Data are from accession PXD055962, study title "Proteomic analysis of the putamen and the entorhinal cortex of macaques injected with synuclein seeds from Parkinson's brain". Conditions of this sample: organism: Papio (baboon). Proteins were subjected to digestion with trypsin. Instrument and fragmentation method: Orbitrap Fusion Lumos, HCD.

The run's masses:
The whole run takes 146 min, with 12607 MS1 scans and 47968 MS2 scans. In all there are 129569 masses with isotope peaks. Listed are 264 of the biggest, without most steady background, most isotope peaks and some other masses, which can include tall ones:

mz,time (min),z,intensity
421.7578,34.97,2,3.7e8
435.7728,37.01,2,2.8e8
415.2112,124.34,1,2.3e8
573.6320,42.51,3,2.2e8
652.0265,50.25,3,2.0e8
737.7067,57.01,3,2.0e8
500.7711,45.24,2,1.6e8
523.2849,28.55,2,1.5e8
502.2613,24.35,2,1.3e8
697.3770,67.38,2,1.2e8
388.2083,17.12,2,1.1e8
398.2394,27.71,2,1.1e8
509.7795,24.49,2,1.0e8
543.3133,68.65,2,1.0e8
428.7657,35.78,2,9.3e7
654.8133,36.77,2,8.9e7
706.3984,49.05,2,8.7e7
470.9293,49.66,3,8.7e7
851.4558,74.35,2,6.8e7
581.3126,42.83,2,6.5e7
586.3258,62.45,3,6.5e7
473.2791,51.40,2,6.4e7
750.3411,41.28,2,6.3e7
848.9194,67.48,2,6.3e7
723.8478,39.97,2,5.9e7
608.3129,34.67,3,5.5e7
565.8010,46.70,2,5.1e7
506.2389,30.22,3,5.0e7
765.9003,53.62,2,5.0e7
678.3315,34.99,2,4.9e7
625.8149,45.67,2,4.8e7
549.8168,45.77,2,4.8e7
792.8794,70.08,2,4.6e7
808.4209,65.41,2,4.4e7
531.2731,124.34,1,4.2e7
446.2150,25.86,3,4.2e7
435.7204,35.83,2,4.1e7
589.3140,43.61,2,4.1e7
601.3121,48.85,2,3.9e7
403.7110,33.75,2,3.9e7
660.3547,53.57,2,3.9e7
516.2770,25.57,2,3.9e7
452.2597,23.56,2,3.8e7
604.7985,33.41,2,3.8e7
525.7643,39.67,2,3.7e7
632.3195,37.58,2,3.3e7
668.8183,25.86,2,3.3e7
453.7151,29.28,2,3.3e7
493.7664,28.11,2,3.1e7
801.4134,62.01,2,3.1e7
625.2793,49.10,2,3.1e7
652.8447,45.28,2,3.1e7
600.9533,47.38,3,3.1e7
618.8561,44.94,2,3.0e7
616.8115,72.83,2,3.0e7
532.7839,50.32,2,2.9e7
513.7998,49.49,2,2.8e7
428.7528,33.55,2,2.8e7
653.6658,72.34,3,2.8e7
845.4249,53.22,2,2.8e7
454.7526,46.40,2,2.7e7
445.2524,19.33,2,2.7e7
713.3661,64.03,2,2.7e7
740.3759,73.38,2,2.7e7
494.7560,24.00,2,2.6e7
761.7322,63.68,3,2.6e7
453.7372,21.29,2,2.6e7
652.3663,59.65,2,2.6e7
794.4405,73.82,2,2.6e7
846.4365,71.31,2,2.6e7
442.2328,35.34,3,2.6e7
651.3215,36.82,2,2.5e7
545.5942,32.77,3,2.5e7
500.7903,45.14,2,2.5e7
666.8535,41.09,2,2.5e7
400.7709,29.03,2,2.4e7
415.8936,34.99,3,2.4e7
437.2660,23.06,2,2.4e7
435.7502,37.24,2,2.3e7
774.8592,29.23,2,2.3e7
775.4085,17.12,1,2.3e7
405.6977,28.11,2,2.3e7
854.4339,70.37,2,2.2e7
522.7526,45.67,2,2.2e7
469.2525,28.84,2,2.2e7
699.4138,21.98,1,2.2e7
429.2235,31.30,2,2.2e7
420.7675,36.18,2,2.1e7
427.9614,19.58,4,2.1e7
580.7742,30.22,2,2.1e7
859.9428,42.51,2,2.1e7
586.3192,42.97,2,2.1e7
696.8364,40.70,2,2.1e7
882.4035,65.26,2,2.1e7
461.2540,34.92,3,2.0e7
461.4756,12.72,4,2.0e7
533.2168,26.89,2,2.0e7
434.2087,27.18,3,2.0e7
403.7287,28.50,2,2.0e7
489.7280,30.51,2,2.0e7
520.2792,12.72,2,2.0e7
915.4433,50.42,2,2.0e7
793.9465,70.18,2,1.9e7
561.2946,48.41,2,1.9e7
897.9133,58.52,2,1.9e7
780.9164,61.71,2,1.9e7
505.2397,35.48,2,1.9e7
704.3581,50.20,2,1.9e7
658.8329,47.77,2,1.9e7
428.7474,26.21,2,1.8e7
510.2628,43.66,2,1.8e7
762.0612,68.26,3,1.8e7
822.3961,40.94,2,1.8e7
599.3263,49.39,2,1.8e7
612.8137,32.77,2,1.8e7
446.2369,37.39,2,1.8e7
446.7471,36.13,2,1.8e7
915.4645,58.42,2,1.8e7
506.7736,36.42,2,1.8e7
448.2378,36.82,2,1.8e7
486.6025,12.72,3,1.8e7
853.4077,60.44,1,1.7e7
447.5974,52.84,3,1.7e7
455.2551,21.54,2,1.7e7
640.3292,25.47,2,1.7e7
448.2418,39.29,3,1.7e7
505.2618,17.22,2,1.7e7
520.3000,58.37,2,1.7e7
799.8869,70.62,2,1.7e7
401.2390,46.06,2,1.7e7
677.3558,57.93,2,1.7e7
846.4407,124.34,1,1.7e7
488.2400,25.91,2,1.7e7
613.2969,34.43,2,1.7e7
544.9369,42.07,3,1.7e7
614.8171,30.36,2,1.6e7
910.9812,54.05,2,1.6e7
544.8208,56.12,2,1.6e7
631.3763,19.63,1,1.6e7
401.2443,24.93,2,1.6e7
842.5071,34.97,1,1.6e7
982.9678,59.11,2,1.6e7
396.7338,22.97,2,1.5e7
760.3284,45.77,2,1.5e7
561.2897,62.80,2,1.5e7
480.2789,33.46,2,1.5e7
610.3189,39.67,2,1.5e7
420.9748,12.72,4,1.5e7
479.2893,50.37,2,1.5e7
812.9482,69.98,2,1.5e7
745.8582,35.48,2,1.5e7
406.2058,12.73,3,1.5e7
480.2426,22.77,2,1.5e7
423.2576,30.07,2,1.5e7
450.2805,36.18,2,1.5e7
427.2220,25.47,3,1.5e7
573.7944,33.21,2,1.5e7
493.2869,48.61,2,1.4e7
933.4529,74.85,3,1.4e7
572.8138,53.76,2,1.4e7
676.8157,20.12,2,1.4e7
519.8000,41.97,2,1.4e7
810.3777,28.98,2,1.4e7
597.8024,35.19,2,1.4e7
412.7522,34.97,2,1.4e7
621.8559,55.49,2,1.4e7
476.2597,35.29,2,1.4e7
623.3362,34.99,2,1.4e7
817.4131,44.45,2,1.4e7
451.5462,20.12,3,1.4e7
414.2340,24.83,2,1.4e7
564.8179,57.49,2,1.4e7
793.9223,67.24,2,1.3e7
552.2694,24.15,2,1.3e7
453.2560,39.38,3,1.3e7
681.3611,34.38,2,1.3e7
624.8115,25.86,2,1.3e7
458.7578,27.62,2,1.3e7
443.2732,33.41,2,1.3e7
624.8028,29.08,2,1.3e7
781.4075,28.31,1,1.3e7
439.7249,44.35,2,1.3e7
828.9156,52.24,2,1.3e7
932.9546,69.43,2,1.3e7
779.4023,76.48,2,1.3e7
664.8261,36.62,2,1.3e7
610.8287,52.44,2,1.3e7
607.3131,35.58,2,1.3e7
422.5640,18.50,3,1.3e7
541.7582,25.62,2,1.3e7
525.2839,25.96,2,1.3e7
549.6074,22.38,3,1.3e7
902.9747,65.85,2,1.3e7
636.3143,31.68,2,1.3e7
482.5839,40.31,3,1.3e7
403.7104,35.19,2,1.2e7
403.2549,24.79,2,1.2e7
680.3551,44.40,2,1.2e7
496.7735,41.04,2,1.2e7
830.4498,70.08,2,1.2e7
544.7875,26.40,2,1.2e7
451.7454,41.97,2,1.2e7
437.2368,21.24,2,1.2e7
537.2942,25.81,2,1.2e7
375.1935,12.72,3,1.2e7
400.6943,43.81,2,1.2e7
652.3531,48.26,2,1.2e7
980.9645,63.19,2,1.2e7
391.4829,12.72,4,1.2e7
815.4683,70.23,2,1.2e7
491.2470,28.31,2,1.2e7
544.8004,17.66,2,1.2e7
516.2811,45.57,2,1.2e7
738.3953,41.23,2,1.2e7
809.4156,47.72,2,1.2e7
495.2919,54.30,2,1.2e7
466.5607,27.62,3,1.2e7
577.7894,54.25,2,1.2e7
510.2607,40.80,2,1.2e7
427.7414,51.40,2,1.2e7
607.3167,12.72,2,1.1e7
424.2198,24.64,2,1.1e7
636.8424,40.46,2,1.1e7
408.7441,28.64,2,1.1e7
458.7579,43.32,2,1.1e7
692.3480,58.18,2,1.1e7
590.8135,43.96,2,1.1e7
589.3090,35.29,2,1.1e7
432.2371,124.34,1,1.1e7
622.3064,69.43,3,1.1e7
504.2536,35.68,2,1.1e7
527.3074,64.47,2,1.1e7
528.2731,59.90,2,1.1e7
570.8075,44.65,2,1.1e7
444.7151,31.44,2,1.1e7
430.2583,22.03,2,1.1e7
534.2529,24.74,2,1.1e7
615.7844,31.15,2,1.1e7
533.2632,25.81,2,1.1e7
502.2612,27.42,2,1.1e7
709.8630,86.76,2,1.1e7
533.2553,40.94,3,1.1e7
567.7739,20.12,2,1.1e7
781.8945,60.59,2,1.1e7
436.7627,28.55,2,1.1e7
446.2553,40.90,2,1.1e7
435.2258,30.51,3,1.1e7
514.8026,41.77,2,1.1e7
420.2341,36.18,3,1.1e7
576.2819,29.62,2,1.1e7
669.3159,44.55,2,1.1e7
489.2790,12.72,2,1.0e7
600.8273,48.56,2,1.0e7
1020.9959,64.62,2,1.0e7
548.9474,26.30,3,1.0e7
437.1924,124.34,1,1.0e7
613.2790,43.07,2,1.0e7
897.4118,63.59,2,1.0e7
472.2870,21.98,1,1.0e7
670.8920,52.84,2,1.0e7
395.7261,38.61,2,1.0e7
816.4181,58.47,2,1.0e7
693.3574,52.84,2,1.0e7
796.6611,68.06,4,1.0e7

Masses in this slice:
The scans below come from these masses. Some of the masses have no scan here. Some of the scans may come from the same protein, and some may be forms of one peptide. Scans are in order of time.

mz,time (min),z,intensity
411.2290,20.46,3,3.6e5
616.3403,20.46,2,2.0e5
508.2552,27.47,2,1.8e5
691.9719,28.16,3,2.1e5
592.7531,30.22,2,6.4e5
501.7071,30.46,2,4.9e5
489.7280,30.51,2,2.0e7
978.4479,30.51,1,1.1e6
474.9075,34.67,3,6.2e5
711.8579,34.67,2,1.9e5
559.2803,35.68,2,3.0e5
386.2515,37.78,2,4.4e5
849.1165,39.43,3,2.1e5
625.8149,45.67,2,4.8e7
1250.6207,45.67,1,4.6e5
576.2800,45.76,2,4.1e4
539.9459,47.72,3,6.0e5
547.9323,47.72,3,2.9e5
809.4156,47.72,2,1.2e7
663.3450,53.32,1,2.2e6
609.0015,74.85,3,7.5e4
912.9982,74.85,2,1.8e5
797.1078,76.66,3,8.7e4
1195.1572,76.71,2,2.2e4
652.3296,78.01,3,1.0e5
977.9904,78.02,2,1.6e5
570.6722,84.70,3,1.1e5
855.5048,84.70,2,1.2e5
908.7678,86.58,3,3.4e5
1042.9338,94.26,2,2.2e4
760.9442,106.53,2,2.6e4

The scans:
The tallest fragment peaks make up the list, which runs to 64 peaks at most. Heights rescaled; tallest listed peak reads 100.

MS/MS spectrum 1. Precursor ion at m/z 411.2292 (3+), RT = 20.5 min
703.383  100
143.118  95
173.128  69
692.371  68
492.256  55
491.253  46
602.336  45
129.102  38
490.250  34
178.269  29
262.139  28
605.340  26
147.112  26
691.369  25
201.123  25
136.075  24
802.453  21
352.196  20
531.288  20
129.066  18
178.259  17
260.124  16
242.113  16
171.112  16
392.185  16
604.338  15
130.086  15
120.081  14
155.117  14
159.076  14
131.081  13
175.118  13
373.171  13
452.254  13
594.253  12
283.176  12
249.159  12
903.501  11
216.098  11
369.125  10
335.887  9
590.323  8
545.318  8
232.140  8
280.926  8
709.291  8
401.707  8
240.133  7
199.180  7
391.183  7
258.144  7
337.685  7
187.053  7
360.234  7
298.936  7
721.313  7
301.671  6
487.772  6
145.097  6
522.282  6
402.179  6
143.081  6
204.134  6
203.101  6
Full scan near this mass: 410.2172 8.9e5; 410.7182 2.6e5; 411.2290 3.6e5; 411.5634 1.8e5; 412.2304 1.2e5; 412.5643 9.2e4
First choice: GLSATVTGGQKGR 0.99
Fragment ions: a(2) at 143.12; b(2) at 171.11; y(1) at 175.12; TGG internal at 216.10; y(2) at 232.14; b(3)-H2O at 240.13; SAT-H2O internal at 242.11; b(3) at 258.14; SAT internal at 260.12; y(6)(2+) at 301.67; y(7)(2+) at 352.20; y(3) at 360.23; y(9)(2+) at 452.25; y(10)(2+) at 487.77; b(11)-NH3(2+) at 492.26; y(11)-H2O(2+) at 522.28; y(11)(2+) at 531.29; y(5) at 545.32; y(6) at 602.34; y(7) at 703.38; y(8) at 802.45; y(9) at 903.50

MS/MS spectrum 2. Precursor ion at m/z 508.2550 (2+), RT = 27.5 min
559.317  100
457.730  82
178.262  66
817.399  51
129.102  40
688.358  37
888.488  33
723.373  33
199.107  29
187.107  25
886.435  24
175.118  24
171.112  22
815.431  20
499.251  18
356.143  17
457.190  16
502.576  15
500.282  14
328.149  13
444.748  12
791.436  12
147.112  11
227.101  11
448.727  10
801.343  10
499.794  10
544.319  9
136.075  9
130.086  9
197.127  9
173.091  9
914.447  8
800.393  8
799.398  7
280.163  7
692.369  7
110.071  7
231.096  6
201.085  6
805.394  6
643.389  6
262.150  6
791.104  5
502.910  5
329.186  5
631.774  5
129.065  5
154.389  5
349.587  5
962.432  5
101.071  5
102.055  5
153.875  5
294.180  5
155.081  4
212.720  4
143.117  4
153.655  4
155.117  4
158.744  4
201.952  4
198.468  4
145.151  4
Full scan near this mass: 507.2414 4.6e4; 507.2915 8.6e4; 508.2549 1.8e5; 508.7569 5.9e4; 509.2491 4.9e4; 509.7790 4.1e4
First choice: TPEEPSLSR 0.99
Fragment ions: Imm-E at 102.06; a(2) at 171.11; y(1) at 175.12; b(2) at 199.11; PE internal at 227.10; y(2) at 262.15; y(5)(2+) at 280.16; b(3) at 328.15; PEE internal at 356.14; y(8)-H2O(2+) at 448.73; b(4) at 457.19; y(8)(2+) at 457.73; precursor-H2O(2+) at 499.25; y(5) at 559.32; y(6) at 688.36; y(7)-H2O at 799.40; y(7) at 817.40; y(8) at 914.45

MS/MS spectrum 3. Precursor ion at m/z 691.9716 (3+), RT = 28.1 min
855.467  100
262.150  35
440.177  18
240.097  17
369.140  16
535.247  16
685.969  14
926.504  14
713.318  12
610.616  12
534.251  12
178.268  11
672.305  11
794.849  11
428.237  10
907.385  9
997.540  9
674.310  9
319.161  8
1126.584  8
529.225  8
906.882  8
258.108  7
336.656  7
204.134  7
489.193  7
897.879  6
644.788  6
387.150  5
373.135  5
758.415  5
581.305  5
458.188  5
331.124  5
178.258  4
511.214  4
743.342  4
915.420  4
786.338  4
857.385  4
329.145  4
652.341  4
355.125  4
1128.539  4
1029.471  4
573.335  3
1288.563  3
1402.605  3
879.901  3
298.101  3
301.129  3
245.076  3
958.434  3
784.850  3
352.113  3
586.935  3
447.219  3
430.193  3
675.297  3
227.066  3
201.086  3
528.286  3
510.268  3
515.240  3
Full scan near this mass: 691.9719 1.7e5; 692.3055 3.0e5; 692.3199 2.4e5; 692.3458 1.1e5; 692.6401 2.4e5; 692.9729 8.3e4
First choice: EDAGIYHC(cam)VATNAHGTDSR 0.99
Fragment ions: b(2)-H2O at 227.07; b(2) at 245.08; y(2) at 262.15; b(3)-H2O at 298.10; y(6)(2+) at 336.66; b(4)-H2O at 355.13; b(4) at 373.14; y(10)(2+) at 515.24; y(5) at 535.25; y(16)(3+) at 586.94; y(17)(3+) at 610.62; y(12)(2+) at 644.79; y(6) at 672.31; precursor-H2O(3+) at 685.97; y(13)(2+) at 713.32; y(7) at 743.34; b(7) at 786.34; y(14)(2+) at 794.85; y(8) at 857.39; y(16)(2+) at 879.90; b(17)-H2O(2+) at 897.88; b(17)(2+) at 906.88; b(17)(2+)+i at 907.39; y(17)(2+) at 915.42; y(9) at 958.43; y(10) at 1029.47; y(11) at 1128.54; y(12) at 1288.56; b(13) at 1402.61

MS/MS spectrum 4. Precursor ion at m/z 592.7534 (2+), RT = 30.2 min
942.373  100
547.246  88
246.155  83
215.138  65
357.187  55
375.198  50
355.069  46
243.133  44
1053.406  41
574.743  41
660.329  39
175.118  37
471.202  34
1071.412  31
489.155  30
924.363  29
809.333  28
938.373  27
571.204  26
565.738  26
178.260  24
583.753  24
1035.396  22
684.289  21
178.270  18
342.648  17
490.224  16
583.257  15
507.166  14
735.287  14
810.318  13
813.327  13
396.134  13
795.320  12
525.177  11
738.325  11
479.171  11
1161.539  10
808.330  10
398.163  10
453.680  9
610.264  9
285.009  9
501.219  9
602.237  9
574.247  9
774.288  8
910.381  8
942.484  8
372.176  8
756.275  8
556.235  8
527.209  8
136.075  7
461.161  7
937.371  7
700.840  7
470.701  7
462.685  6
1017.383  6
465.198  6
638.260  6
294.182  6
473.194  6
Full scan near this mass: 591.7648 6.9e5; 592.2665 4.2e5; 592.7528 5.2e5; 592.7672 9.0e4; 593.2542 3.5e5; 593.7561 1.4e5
First choice: IEEELGDEAR, carrying an aluminium ion in place of three protons (+23.958 Da) at an undetermined site 0.90
Fragment ions: y(1) at 175.12; a(2) at 215.14; b(2) at 243.13; y(2) at 246.16; y(3)-H2O at 357.19; b(3) at 372.18; y(3) at 375.20; EE(al)L internal at 396.13; y(7)-H2O(2+) at 398.16; y(8)-H2O(2+) at 462.69; y(4)-NH3 at 473.19; y(4) at 490.22; b(4)-H2O at 507.17; b(4) at 525.18; y(9)-H2O(2+) at 527.21; y(5) at 547.25; precursor-H2O(2+) at 583.75; a(5) at 610.26; b(5) at 638.26; y(6) at 660.33; y(7)-H2O at 795.32; y(7) at 813.33; y(8)-H2O at 924.36; y(8) at 942.37; y(9)-H2O at 1053.41; y(9) at 1071.41

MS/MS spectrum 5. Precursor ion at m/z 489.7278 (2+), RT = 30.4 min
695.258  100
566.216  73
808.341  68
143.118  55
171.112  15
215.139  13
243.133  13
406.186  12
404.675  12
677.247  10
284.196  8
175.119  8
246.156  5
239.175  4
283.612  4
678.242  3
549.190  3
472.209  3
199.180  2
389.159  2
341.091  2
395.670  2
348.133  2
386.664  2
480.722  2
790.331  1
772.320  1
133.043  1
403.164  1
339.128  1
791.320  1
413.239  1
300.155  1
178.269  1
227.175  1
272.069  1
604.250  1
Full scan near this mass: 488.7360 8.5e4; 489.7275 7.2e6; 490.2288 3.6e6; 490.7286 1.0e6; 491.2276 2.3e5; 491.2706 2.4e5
First choice: GLLEC(cam)C(cam)AR 0.99
Fragment ions: Imm-C(cam) at 133.04; a(2) at 143.12; b(2) at 171.11; y(1) at 175.12; LL-CO internal at 199.18; LE-CO internal at 215.14; LL internal at 227.18; LE internal at 243.13; y(2) at 246.16; y(4)(2+) at 283.61; b(3) at 284.20; y(5)-H2O(2+) at 339.13; y(5)(2+) at 348.13; y(3)-NH3 at 389.16; y(6)-H2O(2+) at 395.67; LEC(cam) internal at 403.16; y(6)(2+) at 404.68; y(3) at 406.19; b(4) at 413.24; precursor-H2O(2+) at 480.72; y(4)-NH3 at 549.19; y(4) at 566.22; y(5)-H2O at 677.25; y(5) at 695.26; y(6)-H2O at 790.33; y(6)-NH3 at 791.32; y(6) at 808.34

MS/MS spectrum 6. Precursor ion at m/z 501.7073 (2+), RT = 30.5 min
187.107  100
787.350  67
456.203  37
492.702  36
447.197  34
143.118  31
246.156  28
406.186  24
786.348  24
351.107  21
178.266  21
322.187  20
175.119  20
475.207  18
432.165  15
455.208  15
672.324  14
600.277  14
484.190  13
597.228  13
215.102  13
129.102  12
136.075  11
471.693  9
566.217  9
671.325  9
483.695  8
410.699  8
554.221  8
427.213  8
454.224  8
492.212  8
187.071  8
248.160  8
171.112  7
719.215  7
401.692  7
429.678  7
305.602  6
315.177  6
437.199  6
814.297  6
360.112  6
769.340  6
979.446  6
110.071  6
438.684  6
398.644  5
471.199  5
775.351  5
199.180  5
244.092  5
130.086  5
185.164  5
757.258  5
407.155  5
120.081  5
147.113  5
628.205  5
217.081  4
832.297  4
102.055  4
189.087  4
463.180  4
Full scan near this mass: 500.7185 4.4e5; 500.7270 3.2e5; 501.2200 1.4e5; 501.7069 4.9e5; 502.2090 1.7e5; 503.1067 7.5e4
Compared with scan 5, the neutral mass is about 23.96 Da heavier. Shared peaks include that scan's b(2), y(1), y(2), y(3) and y(4). Moved by the same mass, divided by the ion's charge: scan 5's b(4) to 437.20, y(5) to 719.22, y(5)(2+) to 360.11, y(6) to 832.30.
First choice: GLLEC(cam)C(cam)AR and an aluminium ion in place of three protons (+23.958 Da), position not fixed by the fragments 0.90
Fragment ions: a(2) at 143.12; b(2) at 171.11; y(1) at 175.12; y(2) at 246.16; y(5)-H2O(2+) at 351.11; y(5)(2+) at 360.11; y(3) at 406.19; b(4) at 437.20; precursor-H2O(2+) at 492.70; y(4) at 566.22; b(5) at 597.23; y(5) at 719.22; b(6) at 757.26; y(6)-H2O at 814.30; y(6) at 832.30

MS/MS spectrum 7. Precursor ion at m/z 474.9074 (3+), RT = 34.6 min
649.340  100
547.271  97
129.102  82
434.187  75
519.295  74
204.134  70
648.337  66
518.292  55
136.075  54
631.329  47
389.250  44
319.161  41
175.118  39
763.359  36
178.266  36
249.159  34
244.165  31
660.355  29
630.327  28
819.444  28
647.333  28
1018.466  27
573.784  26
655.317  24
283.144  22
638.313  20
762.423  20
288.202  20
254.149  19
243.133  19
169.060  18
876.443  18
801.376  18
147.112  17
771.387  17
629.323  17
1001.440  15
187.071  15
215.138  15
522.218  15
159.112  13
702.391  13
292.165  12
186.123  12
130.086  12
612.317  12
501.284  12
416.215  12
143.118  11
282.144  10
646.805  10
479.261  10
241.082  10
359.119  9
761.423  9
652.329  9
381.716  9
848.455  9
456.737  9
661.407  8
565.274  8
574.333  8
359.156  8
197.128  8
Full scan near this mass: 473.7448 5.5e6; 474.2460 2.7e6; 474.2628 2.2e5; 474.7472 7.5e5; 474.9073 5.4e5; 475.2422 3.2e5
First choice: LYKDDQLLDDGK 0.99
Fragment ions: y(1)-H2O at 129.10; y(1)-NH3 at 130.09; Imm-Y at 136.08; y(1) at 147.11; y(2)-H2O at 186.12; y(2) at 204.13; a(2) at 249.16; y(3) at 319.16; DDQ internal at 359.12; KDD internal at 359.16; y(4) at 434.19; YKDD internal at 522.22; y(5) at 547.27; y(10)-NH3(2+) at 565.27; y(10)(2+) at 573.78; y(11)-NH3(2+) at 646.81; y(11)(2+) at 655.32; y(6) at 660.36; b(6) at 763.36; y(7)-NH3 at 771.39; a(7) at 848.46; b(7) at 876.44; y(9)-NH3 at 1001.44; y(9) at 1018.47

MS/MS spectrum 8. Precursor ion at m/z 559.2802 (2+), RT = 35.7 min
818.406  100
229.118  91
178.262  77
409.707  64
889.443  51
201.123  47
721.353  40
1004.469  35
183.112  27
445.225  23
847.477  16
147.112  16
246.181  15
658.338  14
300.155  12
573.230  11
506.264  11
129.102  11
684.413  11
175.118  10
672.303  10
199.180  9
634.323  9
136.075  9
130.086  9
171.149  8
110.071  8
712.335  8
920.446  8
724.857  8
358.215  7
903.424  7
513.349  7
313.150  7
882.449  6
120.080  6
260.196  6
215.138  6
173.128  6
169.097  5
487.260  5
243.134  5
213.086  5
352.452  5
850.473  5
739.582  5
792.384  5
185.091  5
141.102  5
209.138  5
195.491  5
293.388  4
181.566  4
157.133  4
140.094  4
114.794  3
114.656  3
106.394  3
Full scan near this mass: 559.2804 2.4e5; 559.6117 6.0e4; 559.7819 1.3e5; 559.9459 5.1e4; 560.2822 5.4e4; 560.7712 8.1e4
First choice: LDAPSQMEVK 0.99
Fragment ions: y(1)-H2O at 129.10; y(1)-NH3 at 130.09; AP-CO internal at 141.10; y(1) at 147.11; AP internal at 169.10; PS internal at 185.09; a(2) at 201.12; b(2) at 229.12; y(2) at 246.18; b(3) at 300.16; PSQ internal at 313.15; y(7)(2+) at 409.71; y(8)(2+) at 445.23; y(4) at 506.26; PSQME internal at 573.23; y(5) at 634.32; PSQMEV internal at 672.30; y(6) at 721.35; y(7) at 818.41; y(8) at 889.44; y(9) at 1004.47

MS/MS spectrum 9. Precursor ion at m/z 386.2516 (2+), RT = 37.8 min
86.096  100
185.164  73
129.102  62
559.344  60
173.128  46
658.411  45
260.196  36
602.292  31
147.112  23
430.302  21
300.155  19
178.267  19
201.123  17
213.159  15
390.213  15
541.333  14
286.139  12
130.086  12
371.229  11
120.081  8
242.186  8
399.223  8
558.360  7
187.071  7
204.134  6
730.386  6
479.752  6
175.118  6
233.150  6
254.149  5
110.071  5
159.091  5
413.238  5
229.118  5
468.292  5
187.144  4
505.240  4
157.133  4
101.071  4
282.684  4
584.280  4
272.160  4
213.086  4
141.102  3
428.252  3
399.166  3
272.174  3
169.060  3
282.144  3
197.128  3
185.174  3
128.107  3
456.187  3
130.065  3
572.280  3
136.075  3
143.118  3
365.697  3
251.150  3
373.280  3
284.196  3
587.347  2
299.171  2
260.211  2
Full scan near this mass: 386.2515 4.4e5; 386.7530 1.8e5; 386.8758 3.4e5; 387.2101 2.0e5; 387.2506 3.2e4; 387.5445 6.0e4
First choice: IVEGILK 0.65; else LVEGLLK 0.30
Fragment ions under the best match: Imm-L/I at 86.10; y(1)-H2O at 129.10; y(1)-NH3 at 130.09; y(1) at 147.11; EG-H2O internal at 169.06; a(2) at 185.16; EG internal at 187.07; b(2) at 213.16; VE internal at 229.12; y(2)-H2O at 242.19; y(2) at 260.20; EGI-H2O internal at 282.14; GIL internal at 284.20; VEG internal at 286.14; EGI internal at 300.16; a(4) at 371.23; y(3) at 373.28; b(4) at 399.22; EGIL internal at 413.24; y(4) at 430.30; y(5)-H2O at 541.33; y(5) at 559.34; y(6) at 658.41
Probably mixed in: TVDLKPDWGK [z=3] - b(2) at 201.12; y(2) at 204.13; y(3) at 390.21; y(4) at 505.24; y(5) at 602.29; y(6) at 730.39

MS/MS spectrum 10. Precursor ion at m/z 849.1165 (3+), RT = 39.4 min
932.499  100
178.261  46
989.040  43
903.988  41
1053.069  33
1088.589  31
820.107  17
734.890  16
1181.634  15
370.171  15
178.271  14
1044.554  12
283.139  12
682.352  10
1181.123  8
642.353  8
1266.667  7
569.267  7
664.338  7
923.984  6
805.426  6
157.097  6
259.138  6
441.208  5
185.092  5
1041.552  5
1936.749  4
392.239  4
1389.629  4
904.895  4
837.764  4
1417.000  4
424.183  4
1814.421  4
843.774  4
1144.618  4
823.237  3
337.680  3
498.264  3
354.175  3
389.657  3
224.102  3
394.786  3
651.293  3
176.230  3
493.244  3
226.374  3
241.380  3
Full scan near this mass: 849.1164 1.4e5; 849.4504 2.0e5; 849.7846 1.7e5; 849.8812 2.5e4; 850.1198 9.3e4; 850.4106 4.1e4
First choice: SPGQAQLGPQLGQPQPRPPPQGGPR 0.90
Fragment ions: a(2) at 157.10; b(2) at 185.09; b(3)-H2O at 224.10; PGQ internal at 283.14; QPQ internal at 354.18; b(4) at 370.17; b(5)-NH3 at 424.18; b(5) at 441.21; b(6) at 569.27; y(12)(2+) at 642.35; b(7)-H2O at 664.34; b(7) at 682.35; y(14)(2+) at 734.89; y(8) at 805.43; y(24)(3+) at 820.11; y(17)(2+) at 903.99; y(18)-NH3(2+) at 923.98; y(18)(2+) at 932.50; y(19)(2+) at 989.04; y(10)-NH3 at 1041.55; y(20)-NH3(2+) at 1044.55; y(20)(2+) at 1053.07; y(21)(2+) at 1088.59; y(23)(2+) at 1181.12; y(23)(2+)+i at 1181.63; y(12)-NH3 at 1266.67

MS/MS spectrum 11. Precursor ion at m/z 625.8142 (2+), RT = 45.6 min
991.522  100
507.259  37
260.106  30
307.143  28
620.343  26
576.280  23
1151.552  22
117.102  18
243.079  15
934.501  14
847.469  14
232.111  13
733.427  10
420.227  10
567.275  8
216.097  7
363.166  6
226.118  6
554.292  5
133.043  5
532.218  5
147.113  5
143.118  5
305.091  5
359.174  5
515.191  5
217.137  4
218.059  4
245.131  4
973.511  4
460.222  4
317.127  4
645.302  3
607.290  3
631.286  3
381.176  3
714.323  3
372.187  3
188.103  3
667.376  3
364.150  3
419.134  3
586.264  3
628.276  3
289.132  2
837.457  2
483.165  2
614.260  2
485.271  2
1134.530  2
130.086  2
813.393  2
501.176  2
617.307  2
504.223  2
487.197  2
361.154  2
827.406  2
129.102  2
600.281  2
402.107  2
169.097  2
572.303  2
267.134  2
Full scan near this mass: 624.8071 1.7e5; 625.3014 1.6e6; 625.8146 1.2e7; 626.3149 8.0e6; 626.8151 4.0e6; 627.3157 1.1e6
First choice: VC(cam)GSNLLSIC(cam)K 0.99
Fragment ions: y(1)-H2O at 129.10; y(1)-NH3 at 130.09; Imm-C(cam) at 133.04; y(1) at 147.11; C(cam)G internal at 218.06; a(2) at 232.11; b(2) at 260.11; a(3) at 289.13; C(cam)GS internal at 305.09; y(2) at 307.14; b(3) at 317.13; SIC(cam) internal at 361.15; GSNL internal at 372.19; C(cam)GSN internal at 419.13; y(3) at 420.23; b(5)-NH3 at 501.18; y(4) at 507.26; y(10)-H2O(2+) at 567.28; y(10)(2+) at 576.28; b(6)-NH3 at 614.26; precursor-NH3(2+) at 617.31; y(5) at 620.34; b(6) at 631.29; y(6) at 733.43; b(8)-H2O at 813.39; y(7) at 847.47; y(8) at 934.50; y(9)-H2O at 973.51; y(9) at 991.52; y(10)-NH3 at 1134.53; y(10) at 1151.55

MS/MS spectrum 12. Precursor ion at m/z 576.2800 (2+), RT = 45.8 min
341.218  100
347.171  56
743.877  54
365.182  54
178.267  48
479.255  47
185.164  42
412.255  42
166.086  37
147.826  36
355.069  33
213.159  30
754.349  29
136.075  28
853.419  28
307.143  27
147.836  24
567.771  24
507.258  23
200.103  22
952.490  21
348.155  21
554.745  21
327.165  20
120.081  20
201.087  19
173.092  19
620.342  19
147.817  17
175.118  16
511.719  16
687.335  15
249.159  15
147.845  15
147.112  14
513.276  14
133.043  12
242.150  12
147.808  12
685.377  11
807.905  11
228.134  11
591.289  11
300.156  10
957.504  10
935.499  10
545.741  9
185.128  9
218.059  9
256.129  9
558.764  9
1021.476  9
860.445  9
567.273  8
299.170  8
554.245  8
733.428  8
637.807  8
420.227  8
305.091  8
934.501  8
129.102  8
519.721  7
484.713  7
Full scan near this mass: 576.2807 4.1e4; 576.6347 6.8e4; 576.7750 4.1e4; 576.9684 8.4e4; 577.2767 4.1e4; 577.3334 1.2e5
Compared with scan 11, the neutral mass is about 99.07 Da lighter. Shared peaks include scan 11's y(1), y(2), y(3), y(4), y(5), y(6) and y(8). Shifted by that mass: scan 11's b(3) to 218.06 (b(2) here).
First choice: C(cam)GSNLLSIC(cam)K 0.90
Fragment ions: y(1)-H2O at 129.10; a(1) at 133.04; y(1) at 147.11; b(2) at 218.06; b(3) at 305.09; y(2) at 307.14; y(3) at 420.23; y(4) at 507.26; precursor-H2O(2+) at 567.27; precursor-NH3(2+) at 567.77; y(5) at 620.34; y(6) at 733.43; y(8) at 934.50

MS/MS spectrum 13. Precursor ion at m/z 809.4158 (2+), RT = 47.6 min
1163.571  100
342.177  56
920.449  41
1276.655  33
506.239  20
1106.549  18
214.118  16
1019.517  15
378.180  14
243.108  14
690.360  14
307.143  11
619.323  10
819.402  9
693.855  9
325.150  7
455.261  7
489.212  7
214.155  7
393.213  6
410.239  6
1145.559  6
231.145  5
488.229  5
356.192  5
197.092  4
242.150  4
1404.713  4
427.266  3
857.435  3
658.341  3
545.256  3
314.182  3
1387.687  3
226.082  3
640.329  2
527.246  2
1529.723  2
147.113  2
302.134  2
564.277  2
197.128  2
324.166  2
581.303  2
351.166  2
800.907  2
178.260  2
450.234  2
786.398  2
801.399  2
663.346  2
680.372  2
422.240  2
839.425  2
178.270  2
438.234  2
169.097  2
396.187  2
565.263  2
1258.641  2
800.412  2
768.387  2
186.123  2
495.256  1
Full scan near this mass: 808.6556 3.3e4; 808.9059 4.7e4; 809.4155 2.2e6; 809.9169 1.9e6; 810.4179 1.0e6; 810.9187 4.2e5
First choice: VNQIGSVTEAIQAC(cam)K 0.99
Fragment ions: y(1) at 147.11; a(2) at 186.12; b(2)-NH3 at 197.09; b(2) at 214.12; QI-CO internal at 214.16; QI internal at 242.15; NQ internal at 243.11; TEA internal at 302.13; y(2) at 307.14; a(3) at 314.18; b(3)-H2O at 324.17; b(3)-NH3 at 325.15; b(3) at 342.18; NQI internal at 356.19; y(3) at 378.18; a(4) at 427.27; b(4)-NH3 at 438.23; b(4) at 455.26; y(4)-H2O at 488.23; y(4)-NH3 at 489.21; b(5)-NH3 at 495.26; y(4) at 506.24; b(6)-H2O at 581.30; y(5) at 619.32; b(7)-H2O at 680.37; y(6) at 690.36; y(13)-H2O(2+) at 693.86; precursor-H2O(2+) at 800.41; precursor-NH3(2+) at 800.91; y(7)-H2O at 801.40; y(7) at 819.40; y(8) at 920.45; y(9) at 1019.52; y(10) at 1106.55; y(11)-H2O at 1145.56; y(11) at 1163.57; y(12)-H2O at 1258.64; y(12) at 1276.66; y(13)-NH3 at 1387.69; y(13) at 1404.71

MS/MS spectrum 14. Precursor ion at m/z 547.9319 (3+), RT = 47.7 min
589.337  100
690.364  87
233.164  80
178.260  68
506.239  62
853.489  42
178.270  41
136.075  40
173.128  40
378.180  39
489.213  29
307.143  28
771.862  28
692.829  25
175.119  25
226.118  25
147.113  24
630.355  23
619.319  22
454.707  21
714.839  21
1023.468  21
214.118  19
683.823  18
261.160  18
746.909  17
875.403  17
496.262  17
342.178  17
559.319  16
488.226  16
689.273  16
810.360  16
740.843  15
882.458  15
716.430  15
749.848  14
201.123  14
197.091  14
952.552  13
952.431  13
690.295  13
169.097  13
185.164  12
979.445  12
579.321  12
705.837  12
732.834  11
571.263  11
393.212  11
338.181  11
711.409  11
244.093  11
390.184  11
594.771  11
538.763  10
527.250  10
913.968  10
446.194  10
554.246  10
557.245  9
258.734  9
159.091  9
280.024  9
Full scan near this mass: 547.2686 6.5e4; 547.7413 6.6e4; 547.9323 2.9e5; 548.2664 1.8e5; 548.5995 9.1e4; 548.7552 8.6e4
Relative to scan 13, this peptide measures about 23.96 Da heavier. The peaks in common include scan 13's b(2), b(3), y(1), y(2), y(3), y(4), y(5) and y(6).
First choice: VNQIGSVTEAIQAC(cam)K + an aluminium ion in place of three protons (+23.958 Da) (site open) 0.90
Fragment ions: y(1) at 147.11; b(2)-NH3 at 197.09; b(2) at 214.12; y(2) at 307.14; b(3) at 342.18; y(3) at 378.18; y(4)-H2O at 488.23; y(4)-NH3 at 489.21; y(4) at 506.24; y(10)-NH3(2+) at 557.25; y(5) at 619.32; y(6) at 690.36; y(13)-H2O(2+) at 705.84; y(13)(2+) at 714.84; y(14)(2+) at 771.86; b(9) at 952.43; b(10) at 1023.47

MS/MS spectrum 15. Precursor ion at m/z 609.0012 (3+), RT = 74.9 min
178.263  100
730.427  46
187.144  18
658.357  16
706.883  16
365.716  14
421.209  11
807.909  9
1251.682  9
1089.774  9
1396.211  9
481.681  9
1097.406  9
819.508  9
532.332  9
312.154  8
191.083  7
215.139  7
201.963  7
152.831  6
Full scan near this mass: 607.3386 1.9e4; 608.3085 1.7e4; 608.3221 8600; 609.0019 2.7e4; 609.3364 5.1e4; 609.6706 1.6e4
First choice: TLPTPPPEVYPTMLLR 0.90
Fragment ions: a(2) at 187.14; b(2) at 215.14; y(6)(2+) at 365.72; PPPE internal at 421.21; y(4) at 532.33; y(11)(2+) at 658.36; y(12)(2+) at 706.88; y(6) at 730.43

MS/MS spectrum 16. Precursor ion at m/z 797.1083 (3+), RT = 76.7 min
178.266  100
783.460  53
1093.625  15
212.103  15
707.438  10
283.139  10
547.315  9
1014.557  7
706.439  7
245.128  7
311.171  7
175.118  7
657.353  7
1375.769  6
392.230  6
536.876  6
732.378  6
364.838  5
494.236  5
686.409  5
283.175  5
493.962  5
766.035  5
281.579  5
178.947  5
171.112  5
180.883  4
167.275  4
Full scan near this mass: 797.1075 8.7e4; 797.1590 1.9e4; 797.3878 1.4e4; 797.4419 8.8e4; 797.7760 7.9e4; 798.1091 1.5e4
First choice: AVASLNTPFIPANPNVPPLESIK 0.90
Fragment ions: b(2) at 171.11; PAN internal at 283.14; b(4)-H2O at 311.17; y(7)(2+) at 392.23; PANPN internal at 494.24; y(10)(2+) at 547.32; b(7) at 657.35; y(6) at 686.41; y(7) at 783.46; b(10) at 1014.56; y(10) at 1093.63; y(13) at 1375.77

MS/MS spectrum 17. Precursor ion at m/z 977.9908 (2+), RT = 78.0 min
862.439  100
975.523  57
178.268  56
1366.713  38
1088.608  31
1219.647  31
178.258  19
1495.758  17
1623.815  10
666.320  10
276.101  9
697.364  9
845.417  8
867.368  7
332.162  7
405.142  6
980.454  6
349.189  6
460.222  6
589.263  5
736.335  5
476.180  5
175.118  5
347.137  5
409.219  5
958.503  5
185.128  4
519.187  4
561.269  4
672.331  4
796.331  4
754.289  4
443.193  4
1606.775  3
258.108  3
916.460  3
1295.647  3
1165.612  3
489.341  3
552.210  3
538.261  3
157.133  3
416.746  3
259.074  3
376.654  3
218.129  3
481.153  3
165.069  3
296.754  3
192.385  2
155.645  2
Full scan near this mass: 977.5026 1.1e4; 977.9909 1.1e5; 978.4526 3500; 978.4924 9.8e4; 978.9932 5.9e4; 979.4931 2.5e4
First choice: LAM(ox)QEFMILPVGAESFR 0.99
Fragment ions: a(2) at 157.13; y(1) at 175.12; b(2) at 185.13; QE internal at 258.11; M(ox)Q internal at 276.10; b(3) at 332.16; AM(ox)Q internal at 347.14; M(ox)QE internal at 405.14; y(3) at 409.22; b(4)-NH3 at 443.19; b(4) at 460.22; AM(ox)QE internal at 476.18; y(4) at 538.26; M(ox)QEF internal at 552.21; a(5) at 561.27; b(5) at 589.26; y(6) at 666.32; b(6)-CH4SO at 672.33; b(6) at 736.34; y(8)-NH3 at 845.42; y(8) at 862.44; b(7) at 867.37; b(8)-CH4SO at 916.46; y(9)-NH3 at 958.50; y(9) at 975.52; b(8) at 980.45; y(10) at 1088.61; y(11) at 1219.65; y(12) at 1366.71; y(13) at 1495.76; y(14)-NH3 at 1606.78; y(14) at 1623.82

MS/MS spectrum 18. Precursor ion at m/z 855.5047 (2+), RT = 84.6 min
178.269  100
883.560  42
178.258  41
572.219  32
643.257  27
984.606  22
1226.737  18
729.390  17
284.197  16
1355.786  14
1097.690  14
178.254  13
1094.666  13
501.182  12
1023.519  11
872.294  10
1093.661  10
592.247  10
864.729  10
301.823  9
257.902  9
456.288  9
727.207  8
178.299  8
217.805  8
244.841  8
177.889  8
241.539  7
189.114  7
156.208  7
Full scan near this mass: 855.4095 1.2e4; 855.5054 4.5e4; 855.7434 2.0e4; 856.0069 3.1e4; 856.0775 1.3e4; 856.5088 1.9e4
First choice: GLLAEELTPLILATQK 0.90
Fragment ions: b(3) at 284.20; y(8) at 883.56; y(9) at 984.61; y(10) at 1097.69; y(11) at 1226.74; y(12) at 1355.79

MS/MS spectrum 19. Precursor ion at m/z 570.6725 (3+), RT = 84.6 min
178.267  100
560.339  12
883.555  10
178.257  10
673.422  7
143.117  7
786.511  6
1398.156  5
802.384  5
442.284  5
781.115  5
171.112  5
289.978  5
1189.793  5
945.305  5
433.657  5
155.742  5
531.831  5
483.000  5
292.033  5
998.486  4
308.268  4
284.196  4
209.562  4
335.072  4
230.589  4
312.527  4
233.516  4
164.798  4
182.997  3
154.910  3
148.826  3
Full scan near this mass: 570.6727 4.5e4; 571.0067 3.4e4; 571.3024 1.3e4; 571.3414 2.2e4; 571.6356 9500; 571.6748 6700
First choice: GLLAEELTPLILATQK 0.90
Fragment ions: a(2) at 143.12; b(2) at 171.11; b(3) at 284.20; y(8)(2+) at 442.28; y(5) at 560.34; y(6) at 673.42; y(7) at 786.51; y(8) at 883.56

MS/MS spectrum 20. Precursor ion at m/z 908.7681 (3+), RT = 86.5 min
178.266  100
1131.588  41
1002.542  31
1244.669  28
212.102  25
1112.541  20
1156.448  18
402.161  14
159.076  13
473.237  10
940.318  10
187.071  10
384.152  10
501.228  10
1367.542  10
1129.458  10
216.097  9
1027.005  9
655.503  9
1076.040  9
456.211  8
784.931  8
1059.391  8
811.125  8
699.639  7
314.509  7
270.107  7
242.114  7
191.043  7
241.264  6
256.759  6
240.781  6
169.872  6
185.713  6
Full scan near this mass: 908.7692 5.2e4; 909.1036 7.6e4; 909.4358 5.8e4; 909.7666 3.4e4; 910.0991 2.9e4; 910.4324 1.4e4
First choice: DATNVGDEGGFAPNILENSEALELVK + a sodium ion in place of a proton (+21.982 Da) (site open) 0.40; else another sequence or form 0.60
Fragment ions: a(2) at 159.08; b(2) at 187.07; PN internal at 212.10; TN internal at 216.10; b(3)-H2O at 270.11; b(4)-H2O at 384.15; b(4) at 402.16; a(5) at 473.24; b(5) at 501.23; y(14)(2+) at 784.93; y(9) at 1002.54; y(21)(2+) at 1112.54; y(10) at 1131.59; b(12) at 1156.45; y(11) at 1244.67; b(14) at 1367.54

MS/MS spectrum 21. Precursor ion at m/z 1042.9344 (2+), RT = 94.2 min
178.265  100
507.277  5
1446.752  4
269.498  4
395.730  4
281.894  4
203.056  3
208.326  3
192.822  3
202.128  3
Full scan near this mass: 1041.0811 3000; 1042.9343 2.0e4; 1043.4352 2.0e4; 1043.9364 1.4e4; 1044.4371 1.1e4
First choice: GSEYDDFLDEFMESVSSK 0.60; else another sequence or form 0.40
Fragment ions: y(5) at 507.28

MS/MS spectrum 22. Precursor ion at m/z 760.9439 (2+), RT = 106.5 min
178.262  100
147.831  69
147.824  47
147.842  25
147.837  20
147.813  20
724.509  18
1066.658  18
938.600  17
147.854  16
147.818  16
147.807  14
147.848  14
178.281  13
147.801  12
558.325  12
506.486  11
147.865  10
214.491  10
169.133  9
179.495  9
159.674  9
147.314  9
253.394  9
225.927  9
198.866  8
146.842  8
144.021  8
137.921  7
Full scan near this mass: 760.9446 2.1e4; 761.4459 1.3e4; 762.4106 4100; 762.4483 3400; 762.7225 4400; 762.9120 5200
First choice: (pyro)-QFPVGADVPLLILR 0.60; else another sequence or form 0.40
Fragment ions: y(6) at 724.51; y(8) at 938.60; y(10) at 1066.66

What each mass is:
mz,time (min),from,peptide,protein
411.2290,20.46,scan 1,GLSATVTGGQKGR,PLP1
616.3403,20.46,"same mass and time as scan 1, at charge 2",GLSATVTGGQKGR,PLP1
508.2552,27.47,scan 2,TPEEPSLSR,EPHX2
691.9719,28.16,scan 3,EDAGIYHC(cam)VATNAHGTDSR,ICAM5
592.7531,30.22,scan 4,"IEEELGDEAR, carrying an aluminium ion in place of three protons (+23.958 Da) at an undetermined site",ENO2
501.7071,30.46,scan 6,"GLLEC(cam)C(cam)AR, carrying an aluminium ion in place of three protons (+23.958 Da) at an undetermined site",PLP1
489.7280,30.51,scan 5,GLLEC(cam)C(cam)AR,PLP1
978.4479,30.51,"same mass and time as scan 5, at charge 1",GLLEC(cam)C(cam)AR,PLP1
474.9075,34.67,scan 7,LYKDDQLLDDGK,ELOB
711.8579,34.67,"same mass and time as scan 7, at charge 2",LYKDDQLLDDGK,ELOB
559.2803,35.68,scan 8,LDAPSQMEVK,TNC
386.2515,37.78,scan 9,IVEGILK (I or L uncertain),ELOB
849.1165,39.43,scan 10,SPGQAQLGPQLGQPQPRPPPQGGPR,SYN3
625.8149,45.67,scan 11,VC(cam)GSNLLSIC(cam)K,PLP1
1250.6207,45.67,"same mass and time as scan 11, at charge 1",VC(cam)GSNLLSIC(cam)K,PLP1
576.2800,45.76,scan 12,C(cam)GSNLLSIC(cam)K,PLP1
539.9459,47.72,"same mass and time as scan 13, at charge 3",VNQIGSVTEAIQAC(cam)K,ENO2
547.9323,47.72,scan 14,"VNQIGSVTEAIQAC(cam)K plus an aluminium ion in place of three protons (+23.958 Da), site not determined",ENO2
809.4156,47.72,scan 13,VNQIGSVTEAIQAC(cam)K,ENO2
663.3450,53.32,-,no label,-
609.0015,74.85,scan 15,TLPTPPPEVYPTMLLR,glutathione transferase (A0A2I3MAK1)
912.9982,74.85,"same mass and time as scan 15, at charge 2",TLPTPPPEVYPTMLLR,glutathione transferase (A0A2I3MAK1)
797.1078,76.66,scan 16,AVASLNTPFIPANPNVPPLESIK,EPHX2
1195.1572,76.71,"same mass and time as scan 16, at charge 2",AVASLNTPFIPANPNVPPLESIK,EPHX2
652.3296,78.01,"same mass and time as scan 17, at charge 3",LAM(ox)QEFMILPVGAESFR,ENO2
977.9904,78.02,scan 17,LAM(ox)QEFMILPVGAESFR,ENO2
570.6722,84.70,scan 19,GLLAEELTPLILATQK,ETFA
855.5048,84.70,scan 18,GLLAEELTPLILATQK,ETFA
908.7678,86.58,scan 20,"DATNVGDEGGFAPNILENSEALELVK, carrying a sodium ion in place of a proton (+21.982 Da) at an undetermined site (only a guess)","ENO2, if the peptide is right"
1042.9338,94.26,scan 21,GSEYDDFLDEFMESVSSK (uncertain),"ME1, if the peptide is right"
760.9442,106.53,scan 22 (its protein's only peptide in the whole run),(pyro)-QFPVGADVPLLILR (uncertain),"MAGI3, if the peptide is right (rests on one peptide)"

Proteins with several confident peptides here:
- Scans 1, 5, 6, 11 and 12: 4 peptides of Myelin proteolipid protein (PLP1, A0A096NXY6, Papio anubis). These scans cover residues 2-9, 112-124 and 219-229 of its 277 residues.
- Scans 2 and 16: 2 peptides of Bifunctional epoxide hydrolase 2 (EPHX2, A0A096NDX1, Papio anubis). These scans cover residues 354-376 and 432-440 of its 555 residues.
- Scans 4, 13, 14 and 17: 3 peptides of phosphopyruvate hydratase (ENO2, A0A096MTX5, Papio anubis). These scans cover residues 163-179, 344-358 and 413-422 of its 434 residues. Scan 20 may belong here too.
- Scans 7 and 9: 2 peptides of Elongin-B (ELOB, A0A096NL81, Papio anubis). These scans cover residues 30-36 and 44-55 of its 118 residues.